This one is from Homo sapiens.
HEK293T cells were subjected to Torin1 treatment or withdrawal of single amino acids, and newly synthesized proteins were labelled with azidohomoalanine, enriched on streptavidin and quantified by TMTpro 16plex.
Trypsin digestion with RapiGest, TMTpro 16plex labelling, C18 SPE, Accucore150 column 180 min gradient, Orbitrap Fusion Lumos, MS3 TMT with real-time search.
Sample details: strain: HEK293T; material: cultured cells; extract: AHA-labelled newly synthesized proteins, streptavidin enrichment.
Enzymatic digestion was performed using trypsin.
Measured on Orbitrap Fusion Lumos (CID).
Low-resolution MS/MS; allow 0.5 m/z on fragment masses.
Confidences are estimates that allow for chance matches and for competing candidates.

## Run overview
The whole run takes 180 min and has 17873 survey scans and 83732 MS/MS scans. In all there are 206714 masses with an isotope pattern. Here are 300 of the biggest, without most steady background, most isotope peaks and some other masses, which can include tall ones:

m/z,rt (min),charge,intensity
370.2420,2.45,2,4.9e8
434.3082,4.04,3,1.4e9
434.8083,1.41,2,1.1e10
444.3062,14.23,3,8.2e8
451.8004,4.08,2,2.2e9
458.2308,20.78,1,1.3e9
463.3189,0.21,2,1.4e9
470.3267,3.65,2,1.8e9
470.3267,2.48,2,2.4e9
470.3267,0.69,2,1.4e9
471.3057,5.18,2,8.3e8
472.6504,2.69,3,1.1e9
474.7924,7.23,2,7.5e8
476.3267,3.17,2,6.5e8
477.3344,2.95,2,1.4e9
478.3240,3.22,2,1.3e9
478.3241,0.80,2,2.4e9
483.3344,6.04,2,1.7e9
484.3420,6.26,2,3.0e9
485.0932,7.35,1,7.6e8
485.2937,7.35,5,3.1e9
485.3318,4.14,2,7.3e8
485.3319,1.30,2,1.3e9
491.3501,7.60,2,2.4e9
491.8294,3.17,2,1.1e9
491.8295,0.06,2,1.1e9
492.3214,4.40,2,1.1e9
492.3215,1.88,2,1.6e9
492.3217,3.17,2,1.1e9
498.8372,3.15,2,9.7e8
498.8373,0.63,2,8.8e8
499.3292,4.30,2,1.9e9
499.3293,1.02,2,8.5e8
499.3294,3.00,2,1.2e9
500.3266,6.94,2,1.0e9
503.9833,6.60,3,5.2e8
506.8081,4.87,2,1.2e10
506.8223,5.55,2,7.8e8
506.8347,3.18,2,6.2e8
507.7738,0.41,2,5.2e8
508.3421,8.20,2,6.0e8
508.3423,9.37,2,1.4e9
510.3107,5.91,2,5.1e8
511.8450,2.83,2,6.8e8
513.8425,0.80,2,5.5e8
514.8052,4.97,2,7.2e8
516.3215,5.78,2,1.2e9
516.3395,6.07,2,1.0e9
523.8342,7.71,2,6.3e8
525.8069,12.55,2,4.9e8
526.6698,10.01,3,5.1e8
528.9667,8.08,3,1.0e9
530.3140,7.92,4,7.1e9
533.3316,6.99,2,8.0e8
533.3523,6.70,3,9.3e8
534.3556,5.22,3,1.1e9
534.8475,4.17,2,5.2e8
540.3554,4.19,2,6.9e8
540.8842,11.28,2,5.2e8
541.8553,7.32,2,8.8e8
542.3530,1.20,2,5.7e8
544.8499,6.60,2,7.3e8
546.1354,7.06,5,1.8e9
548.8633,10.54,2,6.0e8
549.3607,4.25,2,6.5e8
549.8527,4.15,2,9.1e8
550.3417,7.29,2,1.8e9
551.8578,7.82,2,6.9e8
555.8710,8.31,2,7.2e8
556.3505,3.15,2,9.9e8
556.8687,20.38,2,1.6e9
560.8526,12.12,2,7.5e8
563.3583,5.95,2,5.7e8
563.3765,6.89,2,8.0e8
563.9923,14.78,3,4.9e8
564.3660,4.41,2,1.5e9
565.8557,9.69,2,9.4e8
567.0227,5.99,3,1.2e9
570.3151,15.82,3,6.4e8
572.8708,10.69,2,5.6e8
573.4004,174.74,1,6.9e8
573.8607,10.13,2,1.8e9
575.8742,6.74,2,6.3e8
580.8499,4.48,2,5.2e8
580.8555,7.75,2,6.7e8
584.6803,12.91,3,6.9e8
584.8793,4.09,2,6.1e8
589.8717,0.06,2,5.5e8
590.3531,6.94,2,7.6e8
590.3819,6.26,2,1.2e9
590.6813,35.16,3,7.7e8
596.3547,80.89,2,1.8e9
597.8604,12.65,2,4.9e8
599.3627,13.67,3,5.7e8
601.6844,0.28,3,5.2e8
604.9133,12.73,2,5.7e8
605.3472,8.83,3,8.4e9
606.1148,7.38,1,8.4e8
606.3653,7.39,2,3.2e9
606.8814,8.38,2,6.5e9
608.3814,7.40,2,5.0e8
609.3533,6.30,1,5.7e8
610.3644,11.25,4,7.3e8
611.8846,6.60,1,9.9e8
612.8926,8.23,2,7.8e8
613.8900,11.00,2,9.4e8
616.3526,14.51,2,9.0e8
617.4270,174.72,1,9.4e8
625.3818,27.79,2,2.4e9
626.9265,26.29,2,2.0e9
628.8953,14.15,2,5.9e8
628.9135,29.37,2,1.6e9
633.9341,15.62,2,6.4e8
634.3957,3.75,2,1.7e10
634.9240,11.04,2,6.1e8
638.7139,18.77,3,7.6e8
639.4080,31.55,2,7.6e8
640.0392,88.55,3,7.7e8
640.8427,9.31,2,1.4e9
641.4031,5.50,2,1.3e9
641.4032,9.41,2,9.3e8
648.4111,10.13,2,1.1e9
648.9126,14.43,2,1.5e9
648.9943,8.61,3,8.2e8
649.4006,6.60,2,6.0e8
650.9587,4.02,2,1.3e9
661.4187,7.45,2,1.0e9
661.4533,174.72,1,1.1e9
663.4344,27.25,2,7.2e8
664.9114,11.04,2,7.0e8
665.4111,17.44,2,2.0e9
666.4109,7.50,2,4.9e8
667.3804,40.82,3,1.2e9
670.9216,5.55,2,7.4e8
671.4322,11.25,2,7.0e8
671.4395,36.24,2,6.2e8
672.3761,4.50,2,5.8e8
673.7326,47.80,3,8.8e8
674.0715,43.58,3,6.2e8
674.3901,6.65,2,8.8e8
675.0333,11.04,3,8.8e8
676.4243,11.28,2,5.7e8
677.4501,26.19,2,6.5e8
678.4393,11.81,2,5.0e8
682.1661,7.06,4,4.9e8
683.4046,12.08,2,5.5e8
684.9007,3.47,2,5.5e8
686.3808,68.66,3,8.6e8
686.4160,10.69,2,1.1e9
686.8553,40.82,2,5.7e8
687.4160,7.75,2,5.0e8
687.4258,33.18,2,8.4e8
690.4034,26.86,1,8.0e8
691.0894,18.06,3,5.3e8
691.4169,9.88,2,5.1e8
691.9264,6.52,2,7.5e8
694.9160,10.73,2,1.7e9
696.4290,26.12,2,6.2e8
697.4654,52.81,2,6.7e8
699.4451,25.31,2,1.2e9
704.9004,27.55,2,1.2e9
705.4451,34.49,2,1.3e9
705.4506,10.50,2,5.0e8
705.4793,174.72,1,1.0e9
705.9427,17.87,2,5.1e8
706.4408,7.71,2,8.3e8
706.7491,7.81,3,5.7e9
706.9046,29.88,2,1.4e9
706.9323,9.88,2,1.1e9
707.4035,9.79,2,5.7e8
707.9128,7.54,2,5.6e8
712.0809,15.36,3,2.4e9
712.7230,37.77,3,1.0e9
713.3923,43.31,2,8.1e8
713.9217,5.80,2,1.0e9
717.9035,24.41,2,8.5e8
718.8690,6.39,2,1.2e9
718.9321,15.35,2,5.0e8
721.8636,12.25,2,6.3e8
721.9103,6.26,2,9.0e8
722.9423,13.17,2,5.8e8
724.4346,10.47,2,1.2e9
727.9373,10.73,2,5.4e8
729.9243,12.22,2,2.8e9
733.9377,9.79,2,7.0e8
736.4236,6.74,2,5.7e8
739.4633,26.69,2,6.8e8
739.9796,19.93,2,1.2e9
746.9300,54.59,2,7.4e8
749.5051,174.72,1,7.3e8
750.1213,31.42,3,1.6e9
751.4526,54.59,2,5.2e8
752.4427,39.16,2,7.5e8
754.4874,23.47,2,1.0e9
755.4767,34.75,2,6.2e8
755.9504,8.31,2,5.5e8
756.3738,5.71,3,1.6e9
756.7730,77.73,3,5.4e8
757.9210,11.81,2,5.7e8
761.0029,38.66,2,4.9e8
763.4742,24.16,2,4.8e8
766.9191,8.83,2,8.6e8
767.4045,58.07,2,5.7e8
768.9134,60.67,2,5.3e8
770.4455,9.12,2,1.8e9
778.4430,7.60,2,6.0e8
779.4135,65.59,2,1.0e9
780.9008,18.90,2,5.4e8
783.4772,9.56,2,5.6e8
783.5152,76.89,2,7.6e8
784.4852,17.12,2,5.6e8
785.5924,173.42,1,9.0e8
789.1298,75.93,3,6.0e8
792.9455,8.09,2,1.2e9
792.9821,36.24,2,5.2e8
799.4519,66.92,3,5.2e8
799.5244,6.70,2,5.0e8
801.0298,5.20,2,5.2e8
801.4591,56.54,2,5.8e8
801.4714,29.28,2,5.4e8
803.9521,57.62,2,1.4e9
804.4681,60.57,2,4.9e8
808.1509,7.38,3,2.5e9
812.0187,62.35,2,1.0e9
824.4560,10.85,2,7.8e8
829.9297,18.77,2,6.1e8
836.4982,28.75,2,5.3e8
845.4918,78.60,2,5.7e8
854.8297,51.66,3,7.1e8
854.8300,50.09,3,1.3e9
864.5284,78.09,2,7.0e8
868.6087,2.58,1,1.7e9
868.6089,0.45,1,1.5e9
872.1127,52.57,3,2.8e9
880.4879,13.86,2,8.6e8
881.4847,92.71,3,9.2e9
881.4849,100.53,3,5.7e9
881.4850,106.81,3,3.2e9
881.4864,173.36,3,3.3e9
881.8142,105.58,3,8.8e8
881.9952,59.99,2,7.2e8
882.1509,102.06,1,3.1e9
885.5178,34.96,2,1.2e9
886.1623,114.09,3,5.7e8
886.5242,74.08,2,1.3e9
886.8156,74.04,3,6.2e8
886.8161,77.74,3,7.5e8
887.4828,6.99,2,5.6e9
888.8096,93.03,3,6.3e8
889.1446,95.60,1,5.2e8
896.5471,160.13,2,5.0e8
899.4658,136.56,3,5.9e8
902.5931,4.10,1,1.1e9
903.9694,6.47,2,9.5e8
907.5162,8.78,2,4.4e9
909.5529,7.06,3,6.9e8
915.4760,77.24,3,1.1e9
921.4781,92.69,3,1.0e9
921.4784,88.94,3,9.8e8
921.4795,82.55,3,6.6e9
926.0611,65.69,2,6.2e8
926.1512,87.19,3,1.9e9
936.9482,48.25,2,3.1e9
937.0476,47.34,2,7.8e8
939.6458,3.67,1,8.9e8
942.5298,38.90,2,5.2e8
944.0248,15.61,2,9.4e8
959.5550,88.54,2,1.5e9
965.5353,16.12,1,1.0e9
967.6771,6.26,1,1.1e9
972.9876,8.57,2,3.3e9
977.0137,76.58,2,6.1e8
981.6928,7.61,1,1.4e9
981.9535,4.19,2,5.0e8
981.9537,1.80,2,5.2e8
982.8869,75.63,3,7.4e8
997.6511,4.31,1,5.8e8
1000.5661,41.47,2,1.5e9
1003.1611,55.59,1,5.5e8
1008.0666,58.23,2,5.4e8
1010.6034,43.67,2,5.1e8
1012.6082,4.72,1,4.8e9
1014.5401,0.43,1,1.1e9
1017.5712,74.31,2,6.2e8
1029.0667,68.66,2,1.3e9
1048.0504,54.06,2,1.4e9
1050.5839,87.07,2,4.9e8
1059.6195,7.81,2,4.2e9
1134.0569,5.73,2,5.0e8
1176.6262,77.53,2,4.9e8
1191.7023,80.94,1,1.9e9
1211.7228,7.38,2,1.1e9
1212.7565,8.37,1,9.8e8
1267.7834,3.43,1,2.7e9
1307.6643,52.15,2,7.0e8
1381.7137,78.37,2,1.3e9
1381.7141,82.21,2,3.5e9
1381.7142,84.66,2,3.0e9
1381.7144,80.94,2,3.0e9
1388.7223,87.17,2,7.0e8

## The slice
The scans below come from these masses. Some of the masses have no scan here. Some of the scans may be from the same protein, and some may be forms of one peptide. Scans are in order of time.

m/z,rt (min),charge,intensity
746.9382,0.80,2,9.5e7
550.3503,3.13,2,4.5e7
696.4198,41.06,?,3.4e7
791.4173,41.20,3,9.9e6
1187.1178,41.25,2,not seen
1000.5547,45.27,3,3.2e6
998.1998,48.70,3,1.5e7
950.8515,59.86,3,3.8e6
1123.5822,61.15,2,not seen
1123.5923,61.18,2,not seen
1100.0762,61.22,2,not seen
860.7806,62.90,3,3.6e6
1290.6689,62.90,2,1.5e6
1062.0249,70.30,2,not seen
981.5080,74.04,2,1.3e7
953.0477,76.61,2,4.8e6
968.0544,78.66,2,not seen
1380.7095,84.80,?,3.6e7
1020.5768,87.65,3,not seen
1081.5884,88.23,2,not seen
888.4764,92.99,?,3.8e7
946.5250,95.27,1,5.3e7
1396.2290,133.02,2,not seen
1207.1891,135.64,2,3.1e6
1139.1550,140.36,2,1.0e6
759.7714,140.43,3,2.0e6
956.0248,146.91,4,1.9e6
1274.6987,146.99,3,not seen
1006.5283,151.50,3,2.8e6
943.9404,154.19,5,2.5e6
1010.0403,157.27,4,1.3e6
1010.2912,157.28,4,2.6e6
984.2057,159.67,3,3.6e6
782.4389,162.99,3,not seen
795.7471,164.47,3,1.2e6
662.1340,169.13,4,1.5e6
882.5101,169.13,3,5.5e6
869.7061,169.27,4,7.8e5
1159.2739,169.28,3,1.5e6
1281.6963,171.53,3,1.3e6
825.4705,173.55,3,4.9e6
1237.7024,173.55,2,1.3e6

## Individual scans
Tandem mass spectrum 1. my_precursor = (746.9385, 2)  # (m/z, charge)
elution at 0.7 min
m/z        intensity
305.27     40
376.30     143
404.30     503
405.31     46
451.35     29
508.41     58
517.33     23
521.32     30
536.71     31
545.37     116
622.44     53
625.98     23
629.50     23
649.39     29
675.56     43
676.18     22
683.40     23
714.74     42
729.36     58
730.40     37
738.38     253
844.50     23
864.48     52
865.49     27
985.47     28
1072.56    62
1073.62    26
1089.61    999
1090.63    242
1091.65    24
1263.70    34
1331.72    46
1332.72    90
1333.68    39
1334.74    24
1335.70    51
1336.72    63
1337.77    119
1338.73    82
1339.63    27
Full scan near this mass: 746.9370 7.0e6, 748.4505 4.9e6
Peak assignments: 451.35 (y1), 508.41 (y2), 622.44 (y3), 864.48 (y5), 1089.61 (y7), 545.37 (y7++), 404.30 (b1), 629.50 (b3), 985.47 (b6), 1072.56 (y7-NH3), 376.30 (a1), 405.31 (b1 isotope), 865.49 (y5 isotope), 1073.62 (y7-NH3 isotope), 1090.63 (y7 isotope)
Peptide matches:
* [TMTpro]-VPQNQNGK[TMTpro] [98%]

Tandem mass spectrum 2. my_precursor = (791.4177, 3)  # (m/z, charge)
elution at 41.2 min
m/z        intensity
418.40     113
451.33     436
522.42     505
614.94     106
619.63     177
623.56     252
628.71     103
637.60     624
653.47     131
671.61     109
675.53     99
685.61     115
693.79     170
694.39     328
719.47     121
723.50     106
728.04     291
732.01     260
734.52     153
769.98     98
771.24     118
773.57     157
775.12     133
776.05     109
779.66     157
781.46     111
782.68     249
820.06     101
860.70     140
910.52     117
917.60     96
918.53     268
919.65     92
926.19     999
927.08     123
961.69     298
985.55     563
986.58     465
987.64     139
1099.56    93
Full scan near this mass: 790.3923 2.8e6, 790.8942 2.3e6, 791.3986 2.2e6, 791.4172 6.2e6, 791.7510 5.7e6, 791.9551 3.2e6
Peak assignments: 451.33 (y1), 522.42 (y2), 653.47 (y3), 781.46 (y4), 910.52 (y5), 728.04 (y10++), 820.06 (y12++), 418.40 (b1), 734.52 (b4), 918.53 (b6), 675.53 (b10++), 732.01 (b11++), 860.70 (b13++), 926.19 (b14++), 961.69 (b15++), 919.65 (b6 isotope)
Peptide matches:
* [TMTpro]-ISNDPSPGYNIEQMAK[TMTpro] [99%]

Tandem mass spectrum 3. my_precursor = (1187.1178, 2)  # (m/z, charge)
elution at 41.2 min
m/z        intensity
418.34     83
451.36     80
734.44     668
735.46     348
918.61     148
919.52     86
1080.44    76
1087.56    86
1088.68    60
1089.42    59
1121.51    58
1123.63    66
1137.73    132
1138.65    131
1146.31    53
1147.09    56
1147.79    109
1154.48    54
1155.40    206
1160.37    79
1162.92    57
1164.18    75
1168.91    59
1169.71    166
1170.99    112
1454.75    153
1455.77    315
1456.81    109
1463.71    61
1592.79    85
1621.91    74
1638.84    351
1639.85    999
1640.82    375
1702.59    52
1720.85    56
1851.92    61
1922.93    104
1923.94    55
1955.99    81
Relative to scan 2, this peptide measures about 0.99 Da heavier. Shared peaks include scan 2's b1, b4, b6 and y1.
Peak assignments: 451.36 (y1), 1138.65 (y7), 1455.77 (y10), 1639.85 (y12), 1955.99 (y15), 418.34 (b1), 734.44 (b4), 918.61 (b6), 1463.71 (b11), 1592.79 (b12), 1720.85 (b13), 1922.93 (b15), 1121.51 (y7-NH3), 1621.91 (y12-H2O), 735.46 (b4 isotope), 919.52 (b6 isotope), 1456.81 (y10 isotope), 1640.82 (y12 isotope), 1923.94 (b15 isotope)
Peptide matches:
* [TMTpro]-ISNDPSPGYN[Deamidated]IEQMAK[TMTpro] [60%]
* [TMTpro]-ISN[Deamidated]DPSPGYNIEQMAK[TMTpro] [15%]

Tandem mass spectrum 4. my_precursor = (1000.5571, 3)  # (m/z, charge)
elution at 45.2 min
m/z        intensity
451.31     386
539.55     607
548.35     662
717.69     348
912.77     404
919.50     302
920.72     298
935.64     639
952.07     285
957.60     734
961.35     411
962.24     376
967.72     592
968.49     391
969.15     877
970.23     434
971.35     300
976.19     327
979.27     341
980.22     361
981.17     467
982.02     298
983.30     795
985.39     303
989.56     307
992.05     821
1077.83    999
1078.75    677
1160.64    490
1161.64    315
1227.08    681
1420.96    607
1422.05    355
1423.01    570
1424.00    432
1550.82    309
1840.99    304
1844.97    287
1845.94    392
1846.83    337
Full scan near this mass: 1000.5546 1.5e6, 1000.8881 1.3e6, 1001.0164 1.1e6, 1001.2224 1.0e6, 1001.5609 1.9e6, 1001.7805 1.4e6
Peak assignments: 451.31 (y1), 1077.83 (y4), 539.55 (y4++), 919.50 (b5), 1160.64 (b7), 912.77 (b12++), 548.35 (y2 or b2), 717.69 (y7++ or b9-H2O++), 1227.08 (y15++ or b15++), 1078.75 (y4 isotope), 1161.64 (b7 isotope)
Peptide matches:
* [TMTpro]-NEELEQLYQDQEVPK[TMTpro]PK[TMTpro] [99%]

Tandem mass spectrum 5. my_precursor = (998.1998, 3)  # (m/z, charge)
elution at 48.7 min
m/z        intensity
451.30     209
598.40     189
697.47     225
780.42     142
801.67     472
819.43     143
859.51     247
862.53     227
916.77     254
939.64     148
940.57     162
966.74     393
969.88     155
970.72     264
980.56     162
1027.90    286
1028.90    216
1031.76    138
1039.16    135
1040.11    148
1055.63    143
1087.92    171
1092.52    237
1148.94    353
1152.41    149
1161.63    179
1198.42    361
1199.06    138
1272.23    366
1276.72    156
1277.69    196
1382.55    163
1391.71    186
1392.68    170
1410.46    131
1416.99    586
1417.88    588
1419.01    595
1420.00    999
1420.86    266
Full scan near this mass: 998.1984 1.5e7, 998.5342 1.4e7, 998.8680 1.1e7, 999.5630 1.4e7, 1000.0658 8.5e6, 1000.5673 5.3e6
Peak assignments: 451.30 (y1), 598.40 (y2), 697.47 (y3), 939.64 (y5), 801.67 (y8++), 916.77 (y10++), 1087.92 (y13++), 1152.41 (y14++), 819.43 (b5), 1161.63 (b8), 1276.72 (b9), 1391.71 (b10), 969.88 (b12++), 1027.90 (b13++), 1092.52 (b14++), 1148.94 (b15++), 1198.42 (b16++), 1392.68 (b10 isotope)
Peptide matches:
* [TMTpro]-SQVAELNDDDK[TMTpro]DDEIVFK[TMTpro] [99%]

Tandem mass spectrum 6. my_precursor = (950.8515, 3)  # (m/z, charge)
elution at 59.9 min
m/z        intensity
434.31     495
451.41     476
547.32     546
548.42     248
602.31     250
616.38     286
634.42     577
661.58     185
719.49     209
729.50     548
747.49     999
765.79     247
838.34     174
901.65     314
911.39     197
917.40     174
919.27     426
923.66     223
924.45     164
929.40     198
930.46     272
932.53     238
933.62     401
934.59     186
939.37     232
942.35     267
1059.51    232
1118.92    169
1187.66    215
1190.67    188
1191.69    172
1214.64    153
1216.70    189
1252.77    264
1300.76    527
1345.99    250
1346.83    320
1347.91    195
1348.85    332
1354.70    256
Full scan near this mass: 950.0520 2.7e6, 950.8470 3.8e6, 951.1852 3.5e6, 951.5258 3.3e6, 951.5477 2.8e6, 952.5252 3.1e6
Peak assignments: 547.32 (y6++), 1190.67 (y7), 765.79 (y10++), 932.53 (b6), 661.58 (b9++), 719.49 (y3-NH3), 1191.69 (y7 isotope)
Peptide matches:
* [TMTpro]-QVLATDQNFPLEPIEDEK[TMTpro]R [60%]

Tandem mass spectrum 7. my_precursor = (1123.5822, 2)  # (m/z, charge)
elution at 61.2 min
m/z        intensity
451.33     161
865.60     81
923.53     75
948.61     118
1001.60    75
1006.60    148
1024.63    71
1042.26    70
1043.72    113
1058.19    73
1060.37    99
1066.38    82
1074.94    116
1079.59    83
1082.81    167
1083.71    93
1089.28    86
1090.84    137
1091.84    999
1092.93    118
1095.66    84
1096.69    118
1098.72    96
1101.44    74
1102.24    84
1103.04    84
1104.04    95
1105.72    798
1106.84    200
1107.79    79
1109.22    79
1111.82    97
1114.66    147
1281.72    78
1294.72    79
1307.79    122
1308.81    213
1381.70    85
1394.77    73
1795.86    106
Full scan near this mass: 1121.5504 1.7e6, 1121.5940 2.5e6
Peak assignments: 451.33 (y1), 948.61 (b6), 1394.77 (b10), 1795.86 (b14), 1095.66 (y7-NH3), 1114.66 (precursor-H2O++)
Peptide matches:
* [TMTpro]-LDSTQVGEFLGDNDK[TMTpro] [90%]

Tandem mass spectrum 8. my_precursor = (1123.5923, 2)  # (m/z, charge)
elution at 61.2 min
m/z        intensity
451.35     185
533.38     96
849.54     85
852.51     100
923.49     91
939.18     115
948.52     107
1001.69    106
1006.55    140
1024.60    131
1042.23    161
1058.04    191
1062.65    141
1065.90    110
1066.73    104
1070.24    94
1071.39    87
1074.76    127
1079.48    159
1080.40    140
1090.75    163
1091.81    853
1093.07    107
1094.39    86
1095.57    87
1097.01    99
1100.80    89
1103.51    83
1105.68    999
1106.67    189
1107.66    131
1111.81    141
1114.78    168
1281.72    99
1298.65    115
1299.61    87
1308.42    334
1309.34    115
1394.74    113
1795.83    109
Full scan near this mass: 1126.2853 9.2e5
The same precursor as scan 7 and at about the same time. The peaks in common include scan 7's b6, b10, b14 and y1.
Peak assignments: 451.35 (y1), 852.51 (y5), 1298.65 (y9), 533.38 (b2), 849.54 (b5), 948.52 (b6), 1281.72 (b9), 1394.74 (b10), 1795.83 (b14), 1095.57 (y7-NH3), 1114.78 (precursor-H2O++), 1299.61 (y9 isotope)
Peptide matches:
* [TMTpro]-LDSTQVGEFLGDNDK[TMTpro] [90%]

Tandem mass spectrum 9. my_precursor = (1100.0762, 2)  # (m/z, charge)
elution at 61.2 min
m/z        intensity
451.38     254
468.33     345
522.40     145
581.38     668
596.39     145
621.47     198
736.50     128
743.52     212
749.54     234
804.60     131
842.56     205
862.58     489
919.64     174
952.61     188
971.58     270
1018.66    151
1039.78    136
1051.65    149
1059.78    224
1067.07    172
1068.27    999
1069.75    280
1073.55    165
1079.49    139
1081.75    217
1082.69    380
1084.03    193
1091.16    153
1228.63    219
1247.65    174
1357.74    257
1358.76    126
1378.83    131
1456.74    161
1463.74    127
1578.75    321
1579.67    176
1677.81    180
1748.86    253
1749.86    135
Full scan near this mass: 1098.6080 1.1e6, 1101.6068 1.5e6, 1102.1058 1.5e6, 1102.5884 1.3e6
Peak assignments: 451.38 (y1), 522.40 (y2), 621.47 (y3), 736.50 (y4), 952.61 (y6), 1081.75 (y7), 1228.63 (y8), 1357.74 (y9), 1456.74 (y10), 919.64 (y13++), 596.39 (b3), 743.52 (b4), 842.56 (b5), 971.58 (b6), 1247.65 (b8), 1463.74 (b10), 1578.75 (b11), 1677.81 (b12), 1748.86 (b13), 1091.16 (precursor-H2O++), 1358.76 (y9 isotope), 1579.67 (b11 isotope), 1749.86 (b13 isotope)
Peptide matches:
* [TMTpro]-GYAFVEFESEDVAK[TMTpro] [99%]

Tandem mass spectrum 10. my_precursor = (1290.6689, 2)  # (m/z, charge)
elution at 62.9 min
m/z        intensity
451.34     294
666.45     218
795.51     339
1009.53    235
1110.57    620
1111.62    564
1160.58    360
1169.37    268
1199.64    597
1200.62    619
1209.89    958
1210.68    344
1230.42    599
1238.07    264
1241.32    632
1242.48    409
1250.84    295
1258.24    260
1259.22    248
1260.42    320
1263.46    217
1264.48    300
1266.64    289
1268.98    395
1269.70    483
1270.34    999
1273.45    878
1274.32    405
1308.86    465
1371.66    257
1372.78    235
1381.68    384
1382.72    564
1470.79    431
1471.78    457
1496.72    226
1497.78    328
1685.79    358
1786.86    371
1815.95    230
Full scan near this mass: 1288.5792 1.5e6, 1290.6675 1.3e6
Peak assignments: 451.34 (y1), 1009.53 (y5), 1110.57 (y6), 1381.68 (y9), 1496.72 (y10), 666.45 (b3), 795.51 (b4), 1199.64 (b8), 1371.66 (b10), 1470.79 (b11), 1685.79 (b13), 1372.78 (b10 isotope), 1471.78 (b11 isotope)
Peptide matches:
* [TMTpro]-TFLETSTDTAVTNEWEK[TMTpro] [99%]

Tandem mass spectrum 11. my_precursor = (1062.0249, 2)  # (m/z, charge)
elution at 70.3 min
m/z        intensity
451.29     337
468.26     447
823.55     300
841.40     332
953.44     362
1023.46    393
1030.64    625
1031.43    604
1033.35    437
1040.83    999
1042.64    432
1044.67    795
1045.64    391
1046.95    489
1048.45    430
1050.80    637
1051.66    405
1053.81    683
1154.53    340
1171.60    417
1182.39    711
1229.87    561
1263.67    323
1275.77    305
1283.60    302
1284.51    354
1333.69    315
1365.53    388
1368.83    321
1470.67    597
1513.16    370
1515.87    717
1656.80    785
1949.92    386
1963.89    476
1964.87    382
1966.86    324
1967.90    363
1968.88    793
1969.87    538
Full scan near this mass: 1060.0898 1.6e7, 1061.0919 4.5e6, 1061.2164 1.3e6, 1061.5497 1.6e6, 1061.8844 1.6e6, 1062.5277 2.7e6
Peak assignments: 1283.60 (y10), 468.26 (b1), 953.44 (b5), 1263.67 (b8-H2O)
Peptide matches:
* [TMTpro]-YWGEIISQQYNFDR [60%]

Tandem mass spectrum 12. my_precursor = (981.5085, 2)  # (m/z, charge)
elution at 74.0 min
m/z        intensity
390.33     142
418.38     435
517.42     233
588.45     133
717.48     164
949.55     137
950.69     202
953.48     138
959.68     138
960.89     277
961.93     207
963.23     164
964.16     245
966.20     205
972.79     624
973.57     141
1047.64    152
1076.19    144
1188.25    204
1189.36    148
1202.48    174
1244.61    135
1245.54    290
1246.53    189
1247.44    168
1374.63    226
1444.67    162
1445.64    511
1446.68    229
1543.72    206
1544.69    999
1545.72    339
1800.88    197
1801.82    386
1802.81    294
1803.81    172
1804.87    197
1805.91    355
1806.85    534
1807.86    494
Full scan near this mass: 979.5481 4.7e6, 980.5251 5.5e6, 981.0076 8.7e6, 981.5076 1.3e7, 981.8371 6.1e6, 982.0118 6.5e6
Peak assignments: 1244.61 (y10), 1444.67 (y12), 1543.72 (y13), 418.38 (b1), 517.42 (b2), 588.45 (b3), 717.48 (b4), 949.55 (b6), 390.33 (a1)
Peptide matches:
* [TMTpro]-IVAETMNNYLFGER with an M+1 precursor [45%]
* [TMTpro]-IVAETMN[Deamidated]NYLFGER [15%]
* [TMTpro]-IVAETMNN[Deamidated]YLFGER [15%]

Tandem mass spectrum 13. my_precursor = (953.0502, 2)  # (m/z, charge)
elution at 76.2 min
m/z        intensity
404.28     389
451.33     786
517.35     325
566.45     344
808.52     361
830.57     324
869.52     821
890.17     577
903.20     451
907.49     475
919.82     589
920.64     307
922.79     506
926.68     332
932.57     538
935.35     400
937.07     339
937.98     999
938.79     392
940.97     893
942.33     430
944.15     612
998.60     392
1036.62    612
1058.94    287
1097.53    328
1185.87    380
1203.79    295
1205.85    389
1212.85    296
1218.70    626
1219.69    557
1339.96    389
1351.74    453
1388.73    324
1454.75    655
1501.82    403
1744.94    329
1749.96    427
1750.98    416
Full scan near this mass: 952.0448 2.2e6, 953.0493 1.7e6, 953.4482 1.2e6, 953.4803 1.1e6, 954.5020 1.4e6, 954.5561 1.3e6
Peak assignments: 451.33 (y1), 566.45 (y2), 869.52 (y5), 998.60 (y6), 1097.53 (y7), 1388.73 (y9), 1501.82 (y10), 404.28 (b1), 517.35 (b2), 808.52 (b4), 907.49 (b5), 1036.62 (b6), 1454.75 (b10), 1212.85 (a8), 944.15 (precursor-H2O++)
Peptide matches:
* [TMTpro]-VLYQVEGFVDK[TMTpro] [99%]

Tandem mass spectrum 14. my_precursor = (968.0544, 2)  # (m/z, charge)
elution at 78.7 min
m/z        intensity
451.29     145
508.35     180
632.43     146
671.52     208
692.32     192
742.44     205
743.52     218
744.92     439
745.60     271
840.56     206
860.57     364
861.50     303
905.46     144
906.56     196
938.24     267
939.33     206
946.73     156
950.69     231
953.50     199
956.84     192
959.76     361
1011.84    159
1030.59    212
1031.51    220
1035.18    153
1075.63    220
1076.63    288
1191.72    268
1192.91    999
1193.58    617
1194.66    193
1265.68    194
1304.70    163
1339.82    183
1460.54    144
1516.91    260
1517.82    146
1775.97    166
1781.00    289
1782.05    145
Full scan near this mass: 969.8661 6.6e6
Peak assignments: 451.29 (y1), 508.35 (y2), 671.52 (y3), 742.44 (y4), 905.46 (y5), 1075.63 (y7), 632.43 (b3), 745.60 (b4), 860.57 (b5), 1030.59 (b7), 1193.58 (b8), 1194.66 (b8 isotope)
Peptide matches:
* [TMTpro]-DVLLDVAYAYGK[TMTpro] [99%]

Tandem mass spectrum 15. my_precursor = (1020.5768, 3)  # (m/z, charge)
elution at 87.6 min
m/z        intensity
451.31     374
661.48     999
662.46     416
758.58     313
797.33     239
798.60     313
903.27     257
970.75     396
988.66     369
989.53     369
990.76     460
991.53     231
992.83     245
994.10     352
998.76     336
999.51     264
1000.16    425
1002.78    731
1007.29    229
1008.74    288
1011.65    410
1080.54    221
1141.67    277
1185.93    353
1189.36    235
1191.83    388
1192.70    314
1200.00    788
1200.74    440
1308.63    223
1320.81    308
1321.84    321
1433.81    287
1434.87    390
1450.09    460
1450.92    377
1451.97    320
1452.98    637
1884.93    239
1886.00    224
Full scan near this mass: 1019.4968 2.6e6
Peak assignments: 451.31 (y1), 661.48 (y3), 798.60 (y4), 1141.67 (y7), 990.76 (y14++), 1433.81 (b9), 903.27 (b12++), 1200.00 (b17++ or y17++), 1320.81 (b8 or y19++), 662.46 (y3 isotope)
Peptide matches:
* [TMTpro]-NLQQQYLQINQEITELHPLK[TMTpro] with an M+1 precursor [55%]
* [TMTpro]-NLQQQYLQINQ[Deamidated]EITELHPLK[TMTpro] [5%]
* [TMTpro]-NLQQ[Deamidated]QYLQINQEITELHPLK[TMTpro] [5%]
* [TMTpro]-NLQQQYLQIN[Deamidated]QEITELHPLK[TMTpro] [5%]

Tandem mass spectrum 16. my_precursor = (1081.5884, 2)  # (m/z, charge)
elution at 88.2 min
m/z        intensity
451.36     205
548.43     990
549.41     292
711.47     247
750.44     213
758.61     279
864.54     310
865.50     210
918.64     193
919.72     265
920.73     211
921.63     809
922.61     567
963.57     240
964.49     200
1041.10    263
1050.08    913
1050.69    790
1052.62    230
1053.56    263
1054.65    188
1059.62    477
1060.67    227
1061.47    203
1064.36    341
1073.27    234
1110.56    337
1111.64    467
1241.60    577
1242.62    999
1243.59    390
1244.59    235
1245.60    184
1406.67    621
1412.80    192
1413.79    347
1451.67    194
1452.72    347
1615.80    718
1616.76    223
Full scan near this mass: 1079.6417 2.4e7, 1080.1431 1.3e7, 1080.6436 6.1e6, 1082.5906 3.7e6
Peak assignments: 451.36 (y1), 548.43 (y2), 711.47 (y3), 921.63 (y5), 1052.62 (y6), 1413.79 (y9), 864.54 (b5), 963.57 (b6), 1110.56 (b7), 1241.60 (b8), 1451.67 (b10), 549.41 (y2 isotope), 865.50 (b5 isotope), 922.61 (y5 isotope)
Peptide matches:
* [TMTpro]-TLDDDVFMPLYPK[TMTpro] [99%]

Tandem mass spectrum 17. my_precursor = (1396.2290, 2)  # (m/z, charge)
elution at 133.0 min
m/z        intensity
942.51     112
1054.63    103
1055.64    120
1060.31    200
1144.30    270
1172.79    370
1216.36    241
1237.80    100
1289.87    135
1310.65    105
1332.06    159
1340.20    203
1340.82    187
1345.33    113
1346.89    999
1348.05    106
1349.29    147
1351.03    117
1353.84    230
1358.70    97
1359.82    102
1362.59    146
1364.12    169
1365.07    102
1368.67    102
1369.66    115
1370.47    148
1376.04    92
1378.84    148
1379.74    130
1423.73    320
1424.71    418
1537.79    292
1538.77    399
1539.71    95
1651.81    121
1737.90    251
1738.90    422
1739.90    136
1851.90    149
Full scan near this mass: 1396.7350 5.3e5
Peak assignments: 1423.73 (y9), 1537.79 (y10), 1737.90 (y12), 1054.63 (b11), 1368.67 (b14)
Peptide matches:
* [Acetyl]-ATFSGPAGPILSLNPQEDVEFQK[TMTpro] [60%]

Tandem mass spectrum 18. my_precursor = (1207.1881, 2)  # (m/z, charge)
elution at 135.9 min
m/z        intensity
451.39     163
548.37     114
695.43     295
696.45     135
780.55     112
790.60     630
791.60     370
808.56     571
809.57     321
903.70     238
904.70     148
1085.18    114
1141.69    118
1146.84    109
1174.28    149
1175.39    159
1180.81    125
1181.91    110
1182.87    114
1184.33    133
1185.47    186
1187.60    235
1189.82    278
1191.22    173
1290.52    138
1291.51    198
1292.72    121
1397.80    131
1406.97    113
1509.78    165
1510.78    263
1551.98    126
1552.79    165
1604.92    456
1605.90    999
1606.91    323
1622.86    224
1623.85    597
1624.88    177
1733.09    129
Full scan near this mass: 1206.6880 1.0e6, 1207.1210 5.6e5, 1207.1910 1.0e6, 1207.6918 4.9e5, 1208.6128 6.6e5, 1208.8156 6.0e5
Peak assignments: 451.39 (y1), 790.60 (y4), 903.70 (y5), 1406.97 (y9), 1604.92 (y11), 548.37 (b2), 695.43 (b3), 808.56 (b4), 1509.78 (b10), 1622.86 (b11), 1605.90 (b11-NH3), 780.55 (a4), 696.45 (b3 isotope), 791.60 (y4 isotope), 809.57 (b4 isotope), 904.70 (y5 isotope), 1606.91 (b11-NH3 isotope)
Peptide matches:
* [TMTpro]-NEFIPTNFEILPLEK[TMTpro] with an M+1 precursor [90%]
* [TMTpro]-NEFIPTN[Deamidated]FEILPLEK[TMTpro] [10%]

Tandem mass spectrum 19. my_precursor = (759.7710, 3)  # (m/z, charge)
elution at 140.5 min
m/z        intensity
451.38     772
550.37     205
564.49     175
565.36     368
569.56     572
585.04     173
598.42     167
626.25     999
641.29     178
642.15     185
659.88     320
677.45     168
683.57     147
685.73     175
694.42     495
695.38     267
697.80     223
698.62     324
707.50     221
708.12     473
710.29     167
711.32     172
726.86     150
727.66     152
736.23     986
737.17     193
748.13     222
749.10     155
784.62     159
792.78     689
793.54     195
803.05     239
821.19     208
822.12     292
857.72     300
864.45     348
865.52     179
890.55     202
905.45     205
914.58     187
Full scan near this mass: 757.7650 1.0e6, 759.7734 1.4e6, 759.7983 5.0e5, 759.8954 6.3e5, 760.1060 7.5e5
Peak assignments: 451.38 (y1), 565.36 (y2), 694.42 (y3), 864.45 (y5), 569.56 (b7++), 707.50 (b9++), 736.23 (b10++), 792.78 (b11++), 626.25 (b8++ or a3), 695.38 (y3 isotope), 865.52 (y5 isotope)
Peptide matches:
* [TMTpro]-VSYLLQEIYGIENK[TMTpro] [90%]

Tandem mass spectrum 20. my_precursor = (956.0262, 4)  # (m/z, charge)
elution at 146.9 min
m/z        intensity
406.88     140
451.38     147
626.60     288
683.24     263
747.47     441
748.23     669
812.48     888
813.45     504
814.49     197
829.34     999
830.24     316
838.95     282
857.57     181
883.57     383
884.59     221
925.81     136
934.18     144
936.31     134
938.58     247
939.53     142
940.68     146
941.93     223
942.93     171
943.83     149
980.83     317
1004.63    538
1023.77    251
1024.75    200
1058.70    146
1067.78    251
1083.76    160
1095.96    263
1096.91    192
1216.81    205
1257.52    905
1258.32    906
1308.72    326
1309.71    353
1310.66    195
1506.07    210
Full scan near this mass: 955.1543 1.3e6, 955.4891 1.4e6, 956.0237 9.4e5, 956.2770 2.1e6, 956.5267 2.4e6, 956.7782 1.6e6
Peak assignments: 812.48 (y8), 406.88 (y8++), 883.57 (y9), 1308.72 (y14), 1067.78 (b7), 626.60 (b9++), 683.24 (b10++), 747.47 (b11++), 829.34 (b12++), 1023.77 (b15++), 1095.96 (b17++), 1257.52 (b20++), 938.58 (a6), 813.45 (y8 isotope), 884.59 (y9 isotope)
Peptide matches:
* [TMTpro]-LLHINATALLEYPEYSGPLLPASAVAPGPSALDR [90%]

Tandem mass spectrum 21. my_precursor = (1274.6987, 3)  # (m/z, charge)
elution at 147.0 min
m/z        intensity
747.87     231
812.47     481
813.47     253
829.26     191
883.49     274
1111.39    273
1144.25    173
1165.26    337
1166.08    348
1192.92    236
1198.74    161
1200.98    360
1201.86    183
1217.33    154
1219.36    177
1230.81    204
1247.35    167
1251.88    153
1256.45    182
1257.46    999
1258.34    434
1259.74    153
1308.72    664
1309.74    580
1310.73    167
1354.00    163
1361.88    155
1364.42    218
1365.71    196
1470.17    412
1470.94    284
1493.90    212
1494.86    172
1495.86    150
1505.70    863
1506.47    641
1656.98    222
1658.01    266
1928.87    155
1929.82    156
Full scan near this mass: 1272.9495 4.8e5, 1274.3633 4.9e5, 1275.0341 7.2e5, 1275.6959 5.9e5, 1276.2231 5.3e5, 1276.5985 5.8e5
Peak assignments: 812.47 (y8), 883.49 (y9), 1308.72 (y14), 1251.88 (b9), 1493.90 (b11), 1656.98 (b12), 829.26 (b12++), 1144.25 (b18++), 1200.98 (b19++), 1257.46 (b20++), 1470.17 (b25++), 1505.70 (b26++), 813.47 (y8 isotope), 1309.74 (y14 isotope), 1494.86 (b11 isotope), 1658.01 (b12 isotope)
Peptide matches:
* [TMTpro]-LLHINATALLEYPEYSGPLLPASAVAPGPSALDR with an M+1 precursor [55%]
* [TMTpro]-LLHIN[Deamidated]ATALLEYPEYSGPLLPASAVAPGPSALDR [30%]

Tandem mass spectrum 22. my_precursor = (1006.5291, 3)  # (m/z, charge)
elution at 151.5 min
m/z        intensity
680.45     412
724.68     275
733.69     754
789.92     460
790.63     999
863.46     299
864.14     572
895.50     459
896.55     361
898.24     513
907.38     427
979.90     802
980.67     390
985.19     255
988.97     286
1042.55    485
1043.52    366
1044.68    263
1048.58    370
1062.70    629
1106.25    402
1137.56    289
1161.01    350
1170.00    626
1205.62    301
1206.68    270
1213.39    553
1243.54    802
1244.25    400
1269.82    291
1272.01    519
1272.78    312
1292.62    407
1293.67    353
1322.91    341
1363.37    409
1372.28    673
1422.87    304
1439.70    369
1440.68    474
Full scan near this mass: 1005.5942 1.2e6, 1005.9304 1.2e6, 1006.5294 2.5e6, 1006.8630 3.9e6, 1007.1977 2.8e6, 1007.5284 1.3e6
Peak assignments: 680.45 (y6), 895.50 (y8), 1042.55 (y9), 1205.62 (y10), 1292.62 (y11), 1439.70 (y12), 733.69 (b10++), 789.92 (b11++), 863.46 (b12++), 907.38 (b13++), 988.97 (b14++), 1170.00 (b17++), 1243.54 (b18++), 1272.01 (b19++), 1043.52 (y9 isotope), 1206.68 (y10 isotope), 1293.67 (y11 isotope)
Peptide matches:
* [TMTpro]-HLPNLLDETQIFSYFSQFGTVTR [90%]

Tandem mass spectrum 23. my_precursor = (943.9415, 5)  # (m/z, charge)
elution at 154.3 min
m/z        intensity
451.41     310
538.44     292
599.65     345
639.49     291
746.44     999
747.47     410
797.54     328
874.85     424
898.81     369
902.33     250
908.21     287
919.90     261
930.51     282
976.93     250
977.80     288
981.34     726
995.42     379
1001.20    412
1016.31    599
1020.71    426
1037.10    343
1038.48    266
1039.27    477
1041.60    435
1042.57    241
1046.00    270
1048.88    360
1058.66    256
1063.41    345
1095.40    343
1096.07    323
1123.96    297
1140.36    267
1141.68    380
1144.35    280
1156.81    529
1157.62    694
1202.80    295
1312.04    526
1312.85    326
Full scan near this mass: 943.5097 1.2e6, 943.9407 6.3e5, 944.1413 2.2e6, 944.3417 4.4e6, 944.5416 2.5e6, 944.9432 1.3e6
Peak assignments: 451.41 (y1), 538.44 (y2), 639.49 (y3), 797.54 (y5), 1041.60 (y7), 874.85 (y22+++), 1038.48 (y27+++), 1095.40 (y29+++), 1144.35 (y30+++), 746.44 (b4), 747.47 (b4 isotope), 1042.57 (y7 isotope)
Peptide matches:
* [TMTpro]-QVDVPTLTGAFGILAAHVPTLQVLRPGLVVVHAEDGTTSK[TMTpro] [90%]

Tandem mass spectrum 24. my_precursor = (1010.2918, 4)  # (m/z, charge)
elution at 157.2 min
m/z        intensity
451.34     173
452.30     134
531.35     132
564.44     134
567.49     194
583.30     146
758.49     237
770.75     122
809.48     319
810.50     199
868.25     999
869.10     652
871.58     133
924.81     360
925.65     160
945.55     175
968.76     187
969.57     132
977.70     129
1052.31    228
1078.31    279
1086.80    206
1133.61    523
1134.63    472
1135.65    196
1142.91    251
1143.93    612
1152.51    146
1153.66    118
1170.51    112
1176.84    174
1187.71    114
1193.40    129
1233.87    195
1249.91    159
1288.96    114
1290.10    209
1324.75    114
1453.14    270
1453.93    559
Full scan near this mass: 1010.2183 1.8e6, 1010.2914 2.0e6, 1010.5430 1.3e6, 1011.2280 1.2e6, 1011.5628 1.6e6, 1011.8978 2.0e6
Peak assignments: 531.35 (y4), 758.49 (y6), 871.58 (y7), 868.25 (y16++), 924.81 (y17++), 1193.40 (y22++), 1249.91 (y23++), 1453.14 (y27++), 583.30 (b2), 809.48 (b4), 1133.61 (b7), 567.49 (b7++), 1052.31 (b16++), 1152.51 (b18++), 1086.80 (b17-H2O++), 810.50 (b4 isotope), 1134.63 (b7 isotope)
Peptide matches:
* [TMTpro]-FMPEPNLPPLVLYDATSLPAGADPQQVINIDQIR with an M+1 precursor [45%]
* [TMTpro]-FMPEPNLPPLVLYDATSLPAGADPQQ[Deamidated]VINIDQIR [20%]
* [TMTpro]-FMPEPNLPPLVLYDATSLPAGADPQ[Deamidated]QVINIDQIR [15%]

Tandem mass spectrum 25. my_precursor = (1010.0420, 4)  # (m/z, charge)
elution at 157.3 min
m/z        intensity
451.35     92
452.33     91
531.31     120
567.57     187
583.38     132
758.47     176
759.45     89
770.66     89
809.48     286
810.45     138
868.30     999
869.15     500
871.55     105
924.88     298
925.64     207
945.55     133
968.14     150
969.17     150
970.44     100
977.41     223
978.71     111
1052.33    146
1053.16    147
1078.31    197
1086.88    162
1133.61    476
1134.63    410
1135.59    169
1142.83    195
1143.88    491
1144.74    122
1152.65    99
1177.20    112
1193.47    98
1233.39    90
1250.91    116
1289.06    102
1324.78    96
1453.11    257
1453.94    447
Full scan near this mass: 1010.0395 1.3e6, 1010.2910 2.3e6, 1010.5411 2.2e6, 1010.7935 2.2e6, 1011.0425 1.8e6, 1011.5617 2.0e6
Peak assignments: 531.31 (y4), 758.47 (y6), 871.55 (y7), 970.44 (y8), 868.30 (y16++), 924.88 (y17++), 968.14 (y18++), 1193.47 (y22++), 1453.11 (y27++), 583.38 (b2), 809.48 (b4), 1133.61 (b7), 567.57 (b7++), 770.66 (b11++), 1052.33 (b16++), 1086.88 (b17-H2O++), 759.45 (y6 isotope), 810.45 (b4 isotope), 1134.63 (b7 isotope)
Peptide matches:
* [TMTpro]-FMPEPNLPPLVLYDATSLPAGADPQQVINIDQIR [90%]

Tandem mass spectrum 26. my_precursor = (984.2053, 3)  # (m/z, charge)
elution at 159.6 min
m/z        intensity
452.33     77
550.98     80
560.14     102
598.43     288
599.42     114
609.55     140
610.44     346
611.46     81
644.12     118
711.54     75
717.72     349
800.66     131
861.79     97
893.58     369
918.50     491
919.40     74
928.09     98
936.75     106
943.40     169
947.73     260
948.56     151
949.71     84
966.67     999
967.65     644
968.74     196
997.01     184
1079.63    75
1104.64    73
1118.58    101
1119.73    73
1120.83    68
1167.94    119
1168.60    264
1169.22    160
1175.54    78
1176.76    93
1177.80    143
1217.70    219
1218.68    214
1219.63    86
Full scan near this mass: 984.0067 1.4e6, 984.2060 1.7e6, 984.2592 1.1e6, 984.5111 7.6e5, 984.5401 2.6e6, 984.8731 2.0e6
Peak assignments: 598.43 (y5), 711.54 (y6), 966.67 (y9), 1079.63 (y10), 452.33 (b1), 610.44 (b3), 918.50 (b6), 1118.58 (b8), 1217.70 (b9), 609.55 (b9++), 936.75 (b15++), 599.42 (y5 isotope), 611.46 (b3 isotope), 919.40 (b6 isotope), 967.65 (y9 isotope), 1119.73 (b8 isotope)
Peptide matches:
* [TMTpro]-FSAPPNSLVSFFDASLPGTLPVLNR [90%]

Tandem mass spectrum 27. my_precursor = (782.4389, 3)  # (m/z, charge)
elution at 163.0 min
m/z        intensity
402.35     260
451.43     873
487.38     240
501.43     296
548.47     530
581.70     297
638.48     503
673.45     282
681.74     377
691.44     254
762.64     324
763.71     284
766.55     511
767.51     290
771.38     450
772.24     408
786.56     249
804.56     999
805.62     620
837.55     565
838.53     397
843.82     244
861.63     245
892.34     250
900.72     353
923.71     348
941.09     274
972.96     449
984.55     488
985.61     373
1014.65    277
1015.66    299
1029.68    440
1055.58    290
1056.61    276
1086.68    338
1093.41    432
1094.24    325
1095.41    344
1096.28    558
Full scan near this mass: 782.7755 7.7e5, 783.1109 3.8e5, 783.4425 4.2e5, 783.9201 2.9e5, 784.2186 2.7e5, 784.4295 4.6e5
Peak assignments: 402.35 (y3), 501.43 (y4), 638.48 (y5), 766.55 (y6), 837.55 (y7), 984.55 (y8), 1055.58 (y9), 771.38 (y13++), 691.44 (b3), 804.56 (b4), 1014.65 (b6), 681.74 (b9++), 972.96 (b14++), 673.45 (b3-H2O), 786.56 (b4-H2O), 581.70 (y15+++ or b7++), 767.51 (y6 isotope), 805.62 (b4 isotope), 985.61 (y8 isotope)
Peptide matches:
* [TMTpro]-WLSLPLFEAFAQHVLNR [99%]

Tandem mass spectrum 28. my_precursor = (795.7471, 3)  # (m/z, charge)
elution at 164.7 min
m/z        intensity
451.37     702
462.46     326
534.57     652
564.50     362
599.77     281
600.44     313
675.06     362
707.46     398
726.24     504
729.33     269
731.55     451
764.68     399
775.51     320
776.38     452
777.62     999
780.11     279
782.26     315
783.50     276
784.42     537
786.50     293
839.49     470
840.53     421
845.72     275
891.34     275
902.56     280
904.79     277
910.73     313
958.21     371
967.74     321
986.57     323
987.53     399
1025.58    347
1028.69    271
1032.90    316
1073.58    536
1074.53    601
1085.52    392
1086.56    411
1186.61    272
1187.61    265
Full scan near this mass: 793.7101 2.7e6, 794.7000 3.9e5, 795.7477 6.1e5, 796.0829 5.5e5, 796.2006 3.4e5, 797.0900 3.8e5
Peak assignments: 839.49 (y7), 986.57 (y8), 1073.58 (y9), 1186.61 (y10), 675.06 (y18+++), 707.46 (b4), 1085.52 (b8), 599.77 (b9++), 764.68 (b12-H2O++)
Peptide matches:
* [TMTpro]-GMDVSFSGILSFIEDVAHR with an M+1 precursor [90%]

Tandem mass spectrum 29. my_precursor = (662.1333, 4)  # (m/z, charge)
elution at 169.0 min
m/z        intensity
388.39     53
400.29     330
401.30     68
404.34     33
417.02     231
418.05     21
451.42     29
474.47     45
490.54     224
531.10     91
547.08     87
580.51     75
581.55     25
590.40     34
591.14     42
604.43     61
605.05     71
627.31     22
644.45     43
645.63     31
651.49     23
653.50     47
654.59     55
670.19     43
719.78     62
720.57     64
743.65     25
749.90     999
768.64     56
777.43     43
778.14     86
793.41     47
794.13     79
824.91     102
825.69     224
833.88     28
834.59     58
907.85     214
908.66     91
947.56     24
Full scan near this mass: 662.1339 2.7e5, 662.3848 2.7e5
Peak assignments: 400.29 (y4), 490.54 (y6++), 547.08 (y7++), 654.59 (y9++), 793.41 (y11++), 404.34 (b1), 947.56 (b6), 531.10 (b7++), 777.43 (b11++), 824.91 (b12-H2O++), 417.02 (y5++ or b5++), 907.85 (y13++ or b13++), 401.30 (y4 isotope)
Peptide matches:
* [TMTpro]-VPAFLDLFMQSLFK[TMTpro]PGAR [99%]

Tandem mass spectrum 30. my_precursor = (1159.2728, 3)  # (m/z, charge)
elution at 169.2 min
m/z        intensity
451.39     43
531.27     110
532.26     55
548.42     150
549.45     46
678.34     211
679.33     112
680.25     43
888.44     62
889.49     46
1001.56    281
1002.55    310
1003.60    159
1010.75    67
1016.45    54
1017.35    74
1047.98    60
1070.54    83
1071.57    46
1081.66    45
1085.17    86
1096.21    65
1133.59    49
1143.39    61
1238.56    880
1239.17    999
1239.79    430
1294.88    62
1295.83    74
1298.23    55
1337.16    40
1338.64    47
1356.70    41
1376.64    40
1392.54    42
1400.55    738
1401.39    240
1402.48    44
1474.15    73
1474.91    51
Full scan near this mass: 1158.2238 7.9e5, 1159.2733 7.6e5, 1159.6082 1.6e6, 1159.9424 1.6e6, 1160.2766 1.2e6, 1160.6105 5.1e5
Peak assignments: 451.39 (y1), 548.42 (y2), 1238.56 (y20++), 1294.88 (y21++), 531.27 (b4), 678.34 (b5), 888.44 (b7), 1001.56 (b8), 549.45 (y2 isotope), 679.33 (b5 isotope)
Peptide matches:
* [Acetyl]-MDELFPLIFPAEPAQASGPYVEIIEQPK[TMTpro] [90%]

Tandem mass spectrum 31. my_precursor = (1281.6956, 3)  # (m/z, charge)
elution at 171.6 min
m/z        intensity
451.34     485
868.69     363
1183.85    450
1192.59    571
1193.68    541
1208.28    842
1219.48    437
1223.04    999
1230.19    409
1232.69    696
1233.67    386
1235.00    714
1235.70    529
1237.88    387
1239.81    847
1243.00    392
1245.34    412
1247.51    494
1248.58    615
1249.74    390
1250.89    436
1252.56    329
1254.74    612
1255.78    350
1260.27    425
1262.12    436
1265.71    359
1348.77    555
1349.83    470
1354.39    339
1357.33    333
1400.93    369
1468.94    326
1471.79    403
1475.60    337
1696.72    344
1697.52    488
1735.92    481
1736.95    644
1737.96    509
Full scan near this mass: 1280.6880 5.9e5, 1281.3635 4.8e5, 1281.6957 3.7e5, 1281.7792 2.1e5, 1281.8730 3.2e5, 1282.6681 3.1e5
Peak assignments: 451.34 (y1), 1735.92 (y12), 868.69 (y12++), 1247.51 (y19++), 1192.59 (b8), 1348.77 (b10), 1468.94 (b24++), 1193.68 (b8 isotope), 1349.83 (b10 isotope), 1736.95 (y12 isotope)
Peptide matches:
* [TMTpro]-TSLLDNMIGVGDMVLLEPLNEETFINNLK[TMTpro] with an M+2 precursor [25%]
* [TMTpro]-TSLLDNMIGVGDMVLLEPLNEETFIN[Deamidated]NLK[TMTpro] with an M+1 precursor [15%]
* [TMTpro]-TSLLDNMIGVGDMVLLEPLNEETFINN[Deamidated]LK[TMTpro] with an M+1 precursor [10%]
* [TMTpro]-TSLLDNMIGVGDMVLLEPLN[Deamidated]EETFINNLK[TMTpro] with an M+1 precursor [5%]

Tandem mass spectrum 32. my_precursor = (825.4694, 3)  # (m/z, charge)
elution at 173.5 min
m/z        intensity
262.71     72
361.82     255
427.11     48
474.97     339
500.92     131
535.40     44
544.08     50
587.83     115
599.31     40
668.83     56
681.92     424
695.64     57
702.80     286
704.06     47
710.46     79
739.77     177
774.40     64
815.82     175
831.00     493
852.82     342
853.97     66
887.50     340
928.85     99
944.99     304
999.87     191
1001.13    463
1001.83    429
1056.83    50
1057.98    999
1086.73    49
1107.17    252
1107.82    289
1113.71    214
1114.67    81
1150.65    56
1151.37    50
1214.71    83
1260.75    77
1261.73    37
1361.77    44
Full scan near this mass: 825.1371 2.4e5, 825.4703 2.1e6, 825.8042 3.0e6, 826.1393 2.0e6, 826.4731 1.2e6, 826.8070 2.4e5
Peak assignments: 587.83 (y5), 702.80 (y6), 815.82 (y7), 928.85 (y8), 1056.83 (y9), 1113.71 (y10), 668.83 (b3), 739.77 (b4), 852.82 (b5), 427.11 (b5++), 999.87 (b6), 1086.73 (b7), 544.08 (b7++), 1214.71 (b8), 1361.77 (b9), 774.40 (b11++), 944.99 (b14++), 1001.13 (b15++), 1057.98 (b16++), 1107.17 (b17++), 853.97 (b5 isotope), 1114.67 (y10 isotope)
Peptide matches:
* [TMTpro]-SLYAIFSQFGQILDILVSR [99%]

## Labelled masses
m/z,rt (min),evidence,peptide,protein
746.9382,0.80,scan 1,[TMTpro]-VPQNQNGK[TMTpro],NCL
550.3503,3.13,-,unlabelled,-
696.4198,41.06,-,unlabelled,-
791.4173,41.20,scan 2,[TMTpro]-ISNDPSPGYNIEQMAK[TMTpro],OSGEP
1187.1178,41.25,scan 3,[TMTpro]-ISNDPSPGYN[Deamidated]IEQMAK[TMTpro] (uncertain),"OSGEP, if the peptide is right"
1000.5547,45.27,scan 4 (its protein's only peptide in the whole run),[TMTpro]-NEELEQLYQDQEVPK[TMTpro]PK[TMTpro],PNPO (rests on one peptide)
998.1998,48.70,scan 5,[TMTpro]-SQVAELNDDDK[TMTpro]DDEIVFK[TMTpro],NIFK
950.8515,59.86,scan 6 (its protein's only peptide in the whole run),[TMTpro]-QVLATDQNFPLEPIEDEK[TMTpro]R (uncertain),"ALKBH1, if the peptide is right (rests on one peptide)"
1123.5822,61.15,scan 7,[TMTpro]-LDSTQVGEFLGDNDK[TMTpro],ARFGEF1
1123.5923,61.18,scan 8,[TMTpro]-LDSTQVGEFLGDNDK[TMTpro],ARFGEF1
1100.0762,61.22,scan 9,[TMTpro]-GYAFVEFESEDVAK[TMTpro],NIFK
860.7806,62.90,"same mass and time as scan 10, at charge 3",[TMTpro]-TFLETSTDTAVTNEWEK[TMTpro],EPB41L3
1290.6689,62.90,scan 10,[TMTpro]-TFLETSTDTAVTNEWEK[TMTpro],EPB41L3
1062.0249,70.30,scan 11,[TMTpro]-YWGEIISQQYNFDR (uncertain),"IDE, if the peptide is right"
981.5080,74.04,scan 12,[TMTpro]-IVAETMNNYLFGER with an M+1 precursor (only a guess),"NIFK, if the peptide is right"
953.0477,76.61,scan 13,[TMTpro]-VLYQVEGFVDK[TMTpro],MYO1B
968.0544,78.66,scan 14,[TMTpro]-DVLLDVAYAYGK[TMTpro],TBRG4
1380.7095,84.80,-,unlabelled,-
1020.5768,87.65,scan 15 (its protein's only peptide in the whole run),[TMTpro]-NLQQQYLQINQEITELHPLK[TMTpro] with an M+1 precursor (uncertain),"GOLGB1, if the peptide is right (rests on one peptide)"
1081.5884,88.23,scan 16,[TMTpro]-TLDDDVFMPLYPK[TMTpro],PAXBP1
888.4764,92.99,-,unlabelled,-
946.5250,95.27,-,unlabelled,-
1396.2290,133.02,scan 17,[Acetyl]-ATFSGPAGPILSLNPQEDVEFQK[TMTpro] (uncertain),"NIFK, if the peptide is right"
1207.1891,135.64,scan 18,[TMTpro]-NEFIPTNFEILPLEK[TMTpro] with an M+1 precursor,IDE
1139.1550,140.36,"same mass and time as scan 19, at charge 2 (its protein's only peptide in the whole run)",[TMTpro]-VSYLLQEIYGIENK[TMTpro],MGRN1 (or a close relative) (rests on one peptide)
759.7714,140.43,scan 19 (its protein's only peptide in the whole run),[TMTpro]-VSYLLQEIYGIENK[TMTpro],MGRN1 (or a close relative) (rests on one peptide)
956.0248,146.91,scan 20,[TMTpro]-LLHINATALLEYPEYSGPLLPASAVAPGPSALDR,TBRG4
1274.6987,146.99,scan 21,[TMTpro]-LLHINATALLEYPEYSGPLLPASAVAPGPSALDR with an M+1 precursor (uncertain),TBRG4
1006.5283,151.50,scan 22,[TMTpro]-HLPNLLDETQIFSYFSQFGTVTR,NIFK
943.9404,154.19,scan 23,[TMTpro]-QVDVPTLTGAFGILAAHVPTLQVLRPGLVVVHAEDGTTSK[TMTpro],ATP5F1D
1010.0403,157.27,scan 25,[TMTpro]-FMPEPNLPPLVLYDATSLPAGADPQQVINIDQIR,GATB
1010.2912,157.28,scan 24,[TMTpro]-FMPEPNLPPLVLYDATSLPAGADPQQVINIDQIR with an M+1 precursor (uncertain),GATB
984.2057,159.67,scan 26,[TMTpro]-FSAPPNSLVSFFDASLPGTLPVLNR,GATB
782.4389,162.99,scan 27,[TMTpro]-WLSLPLFEAFAQHVLNR,TBRG4
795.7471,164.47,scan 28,[TMTpro]-GMDVSFSGILSFIEDVAHR with an M+1 precursor,OSGEP
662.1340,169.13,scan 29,[TMTpro]-VPAFLDLFMQSLFK[TMTpro]PGAR,NELFCD
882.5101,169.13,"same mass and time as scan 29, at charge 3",[TMTpro]-VPAFLDLFMQSLFK[TMTpro]PGAR,NELFCD
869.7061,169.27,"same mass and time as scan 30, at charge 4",[Acetyl]-MDELFPLIFPAEPAQASGPYVEIIEQPK[TMTpro],RELA
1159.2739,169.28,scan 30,[Acetyl]-MDELFPLIFPAEPAQASGPYVEIIEQPK[TMTpro],RELA
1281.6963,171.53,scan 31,[TMTpro]-TSLLDNMIGVGDMVLLEPLNEETFINNLK[TMTpro] with an M+2 precursor (only a guess),"MYO1B, if the peptide is right"
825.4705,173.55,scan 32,[TMTpro]-SLYAIFSQFGQILDILVSR,SNRPA
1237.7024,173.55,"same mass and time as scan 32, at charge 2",[TMTpro]-SLYAIFSQFGQILDILVSR,SNRPA

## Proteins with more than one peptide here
- Scans 2 and 28: 2 peptides of tRNA N6-adenosine threonylcarbamoyltransferase (OSGEP, Q9NPF4). These scans cover residues 170-185 and 199-217 of its 335 residues. Scan 3 may belong here too.
- Scans 5, 9 and 22: 3 peptides of MKI67 FHA domain-interacting nucleolar phosphoprotein (NIFK, Q9BYG3). These scans cover residues 51-73, 87-100 and 247-264 of its 293 residues. Scans 12 and 17 may belong here too.
- Scans 14, 20, 21 and 27: 3 peptides of FAST kinase domain-containing protein 4 (TBRG4, Q969Z0). These scans cover residues 293-304, 344-360 and 454-487 of its 631 residues.
- Scans 24, 25 and 26: 2 peptides of Glutamyl-tRNA(Gln) amidotransferase subunit B, mitochondrial (GATB, O75879). These scans cover residues 89-113 and 337-370 of its 557 residues.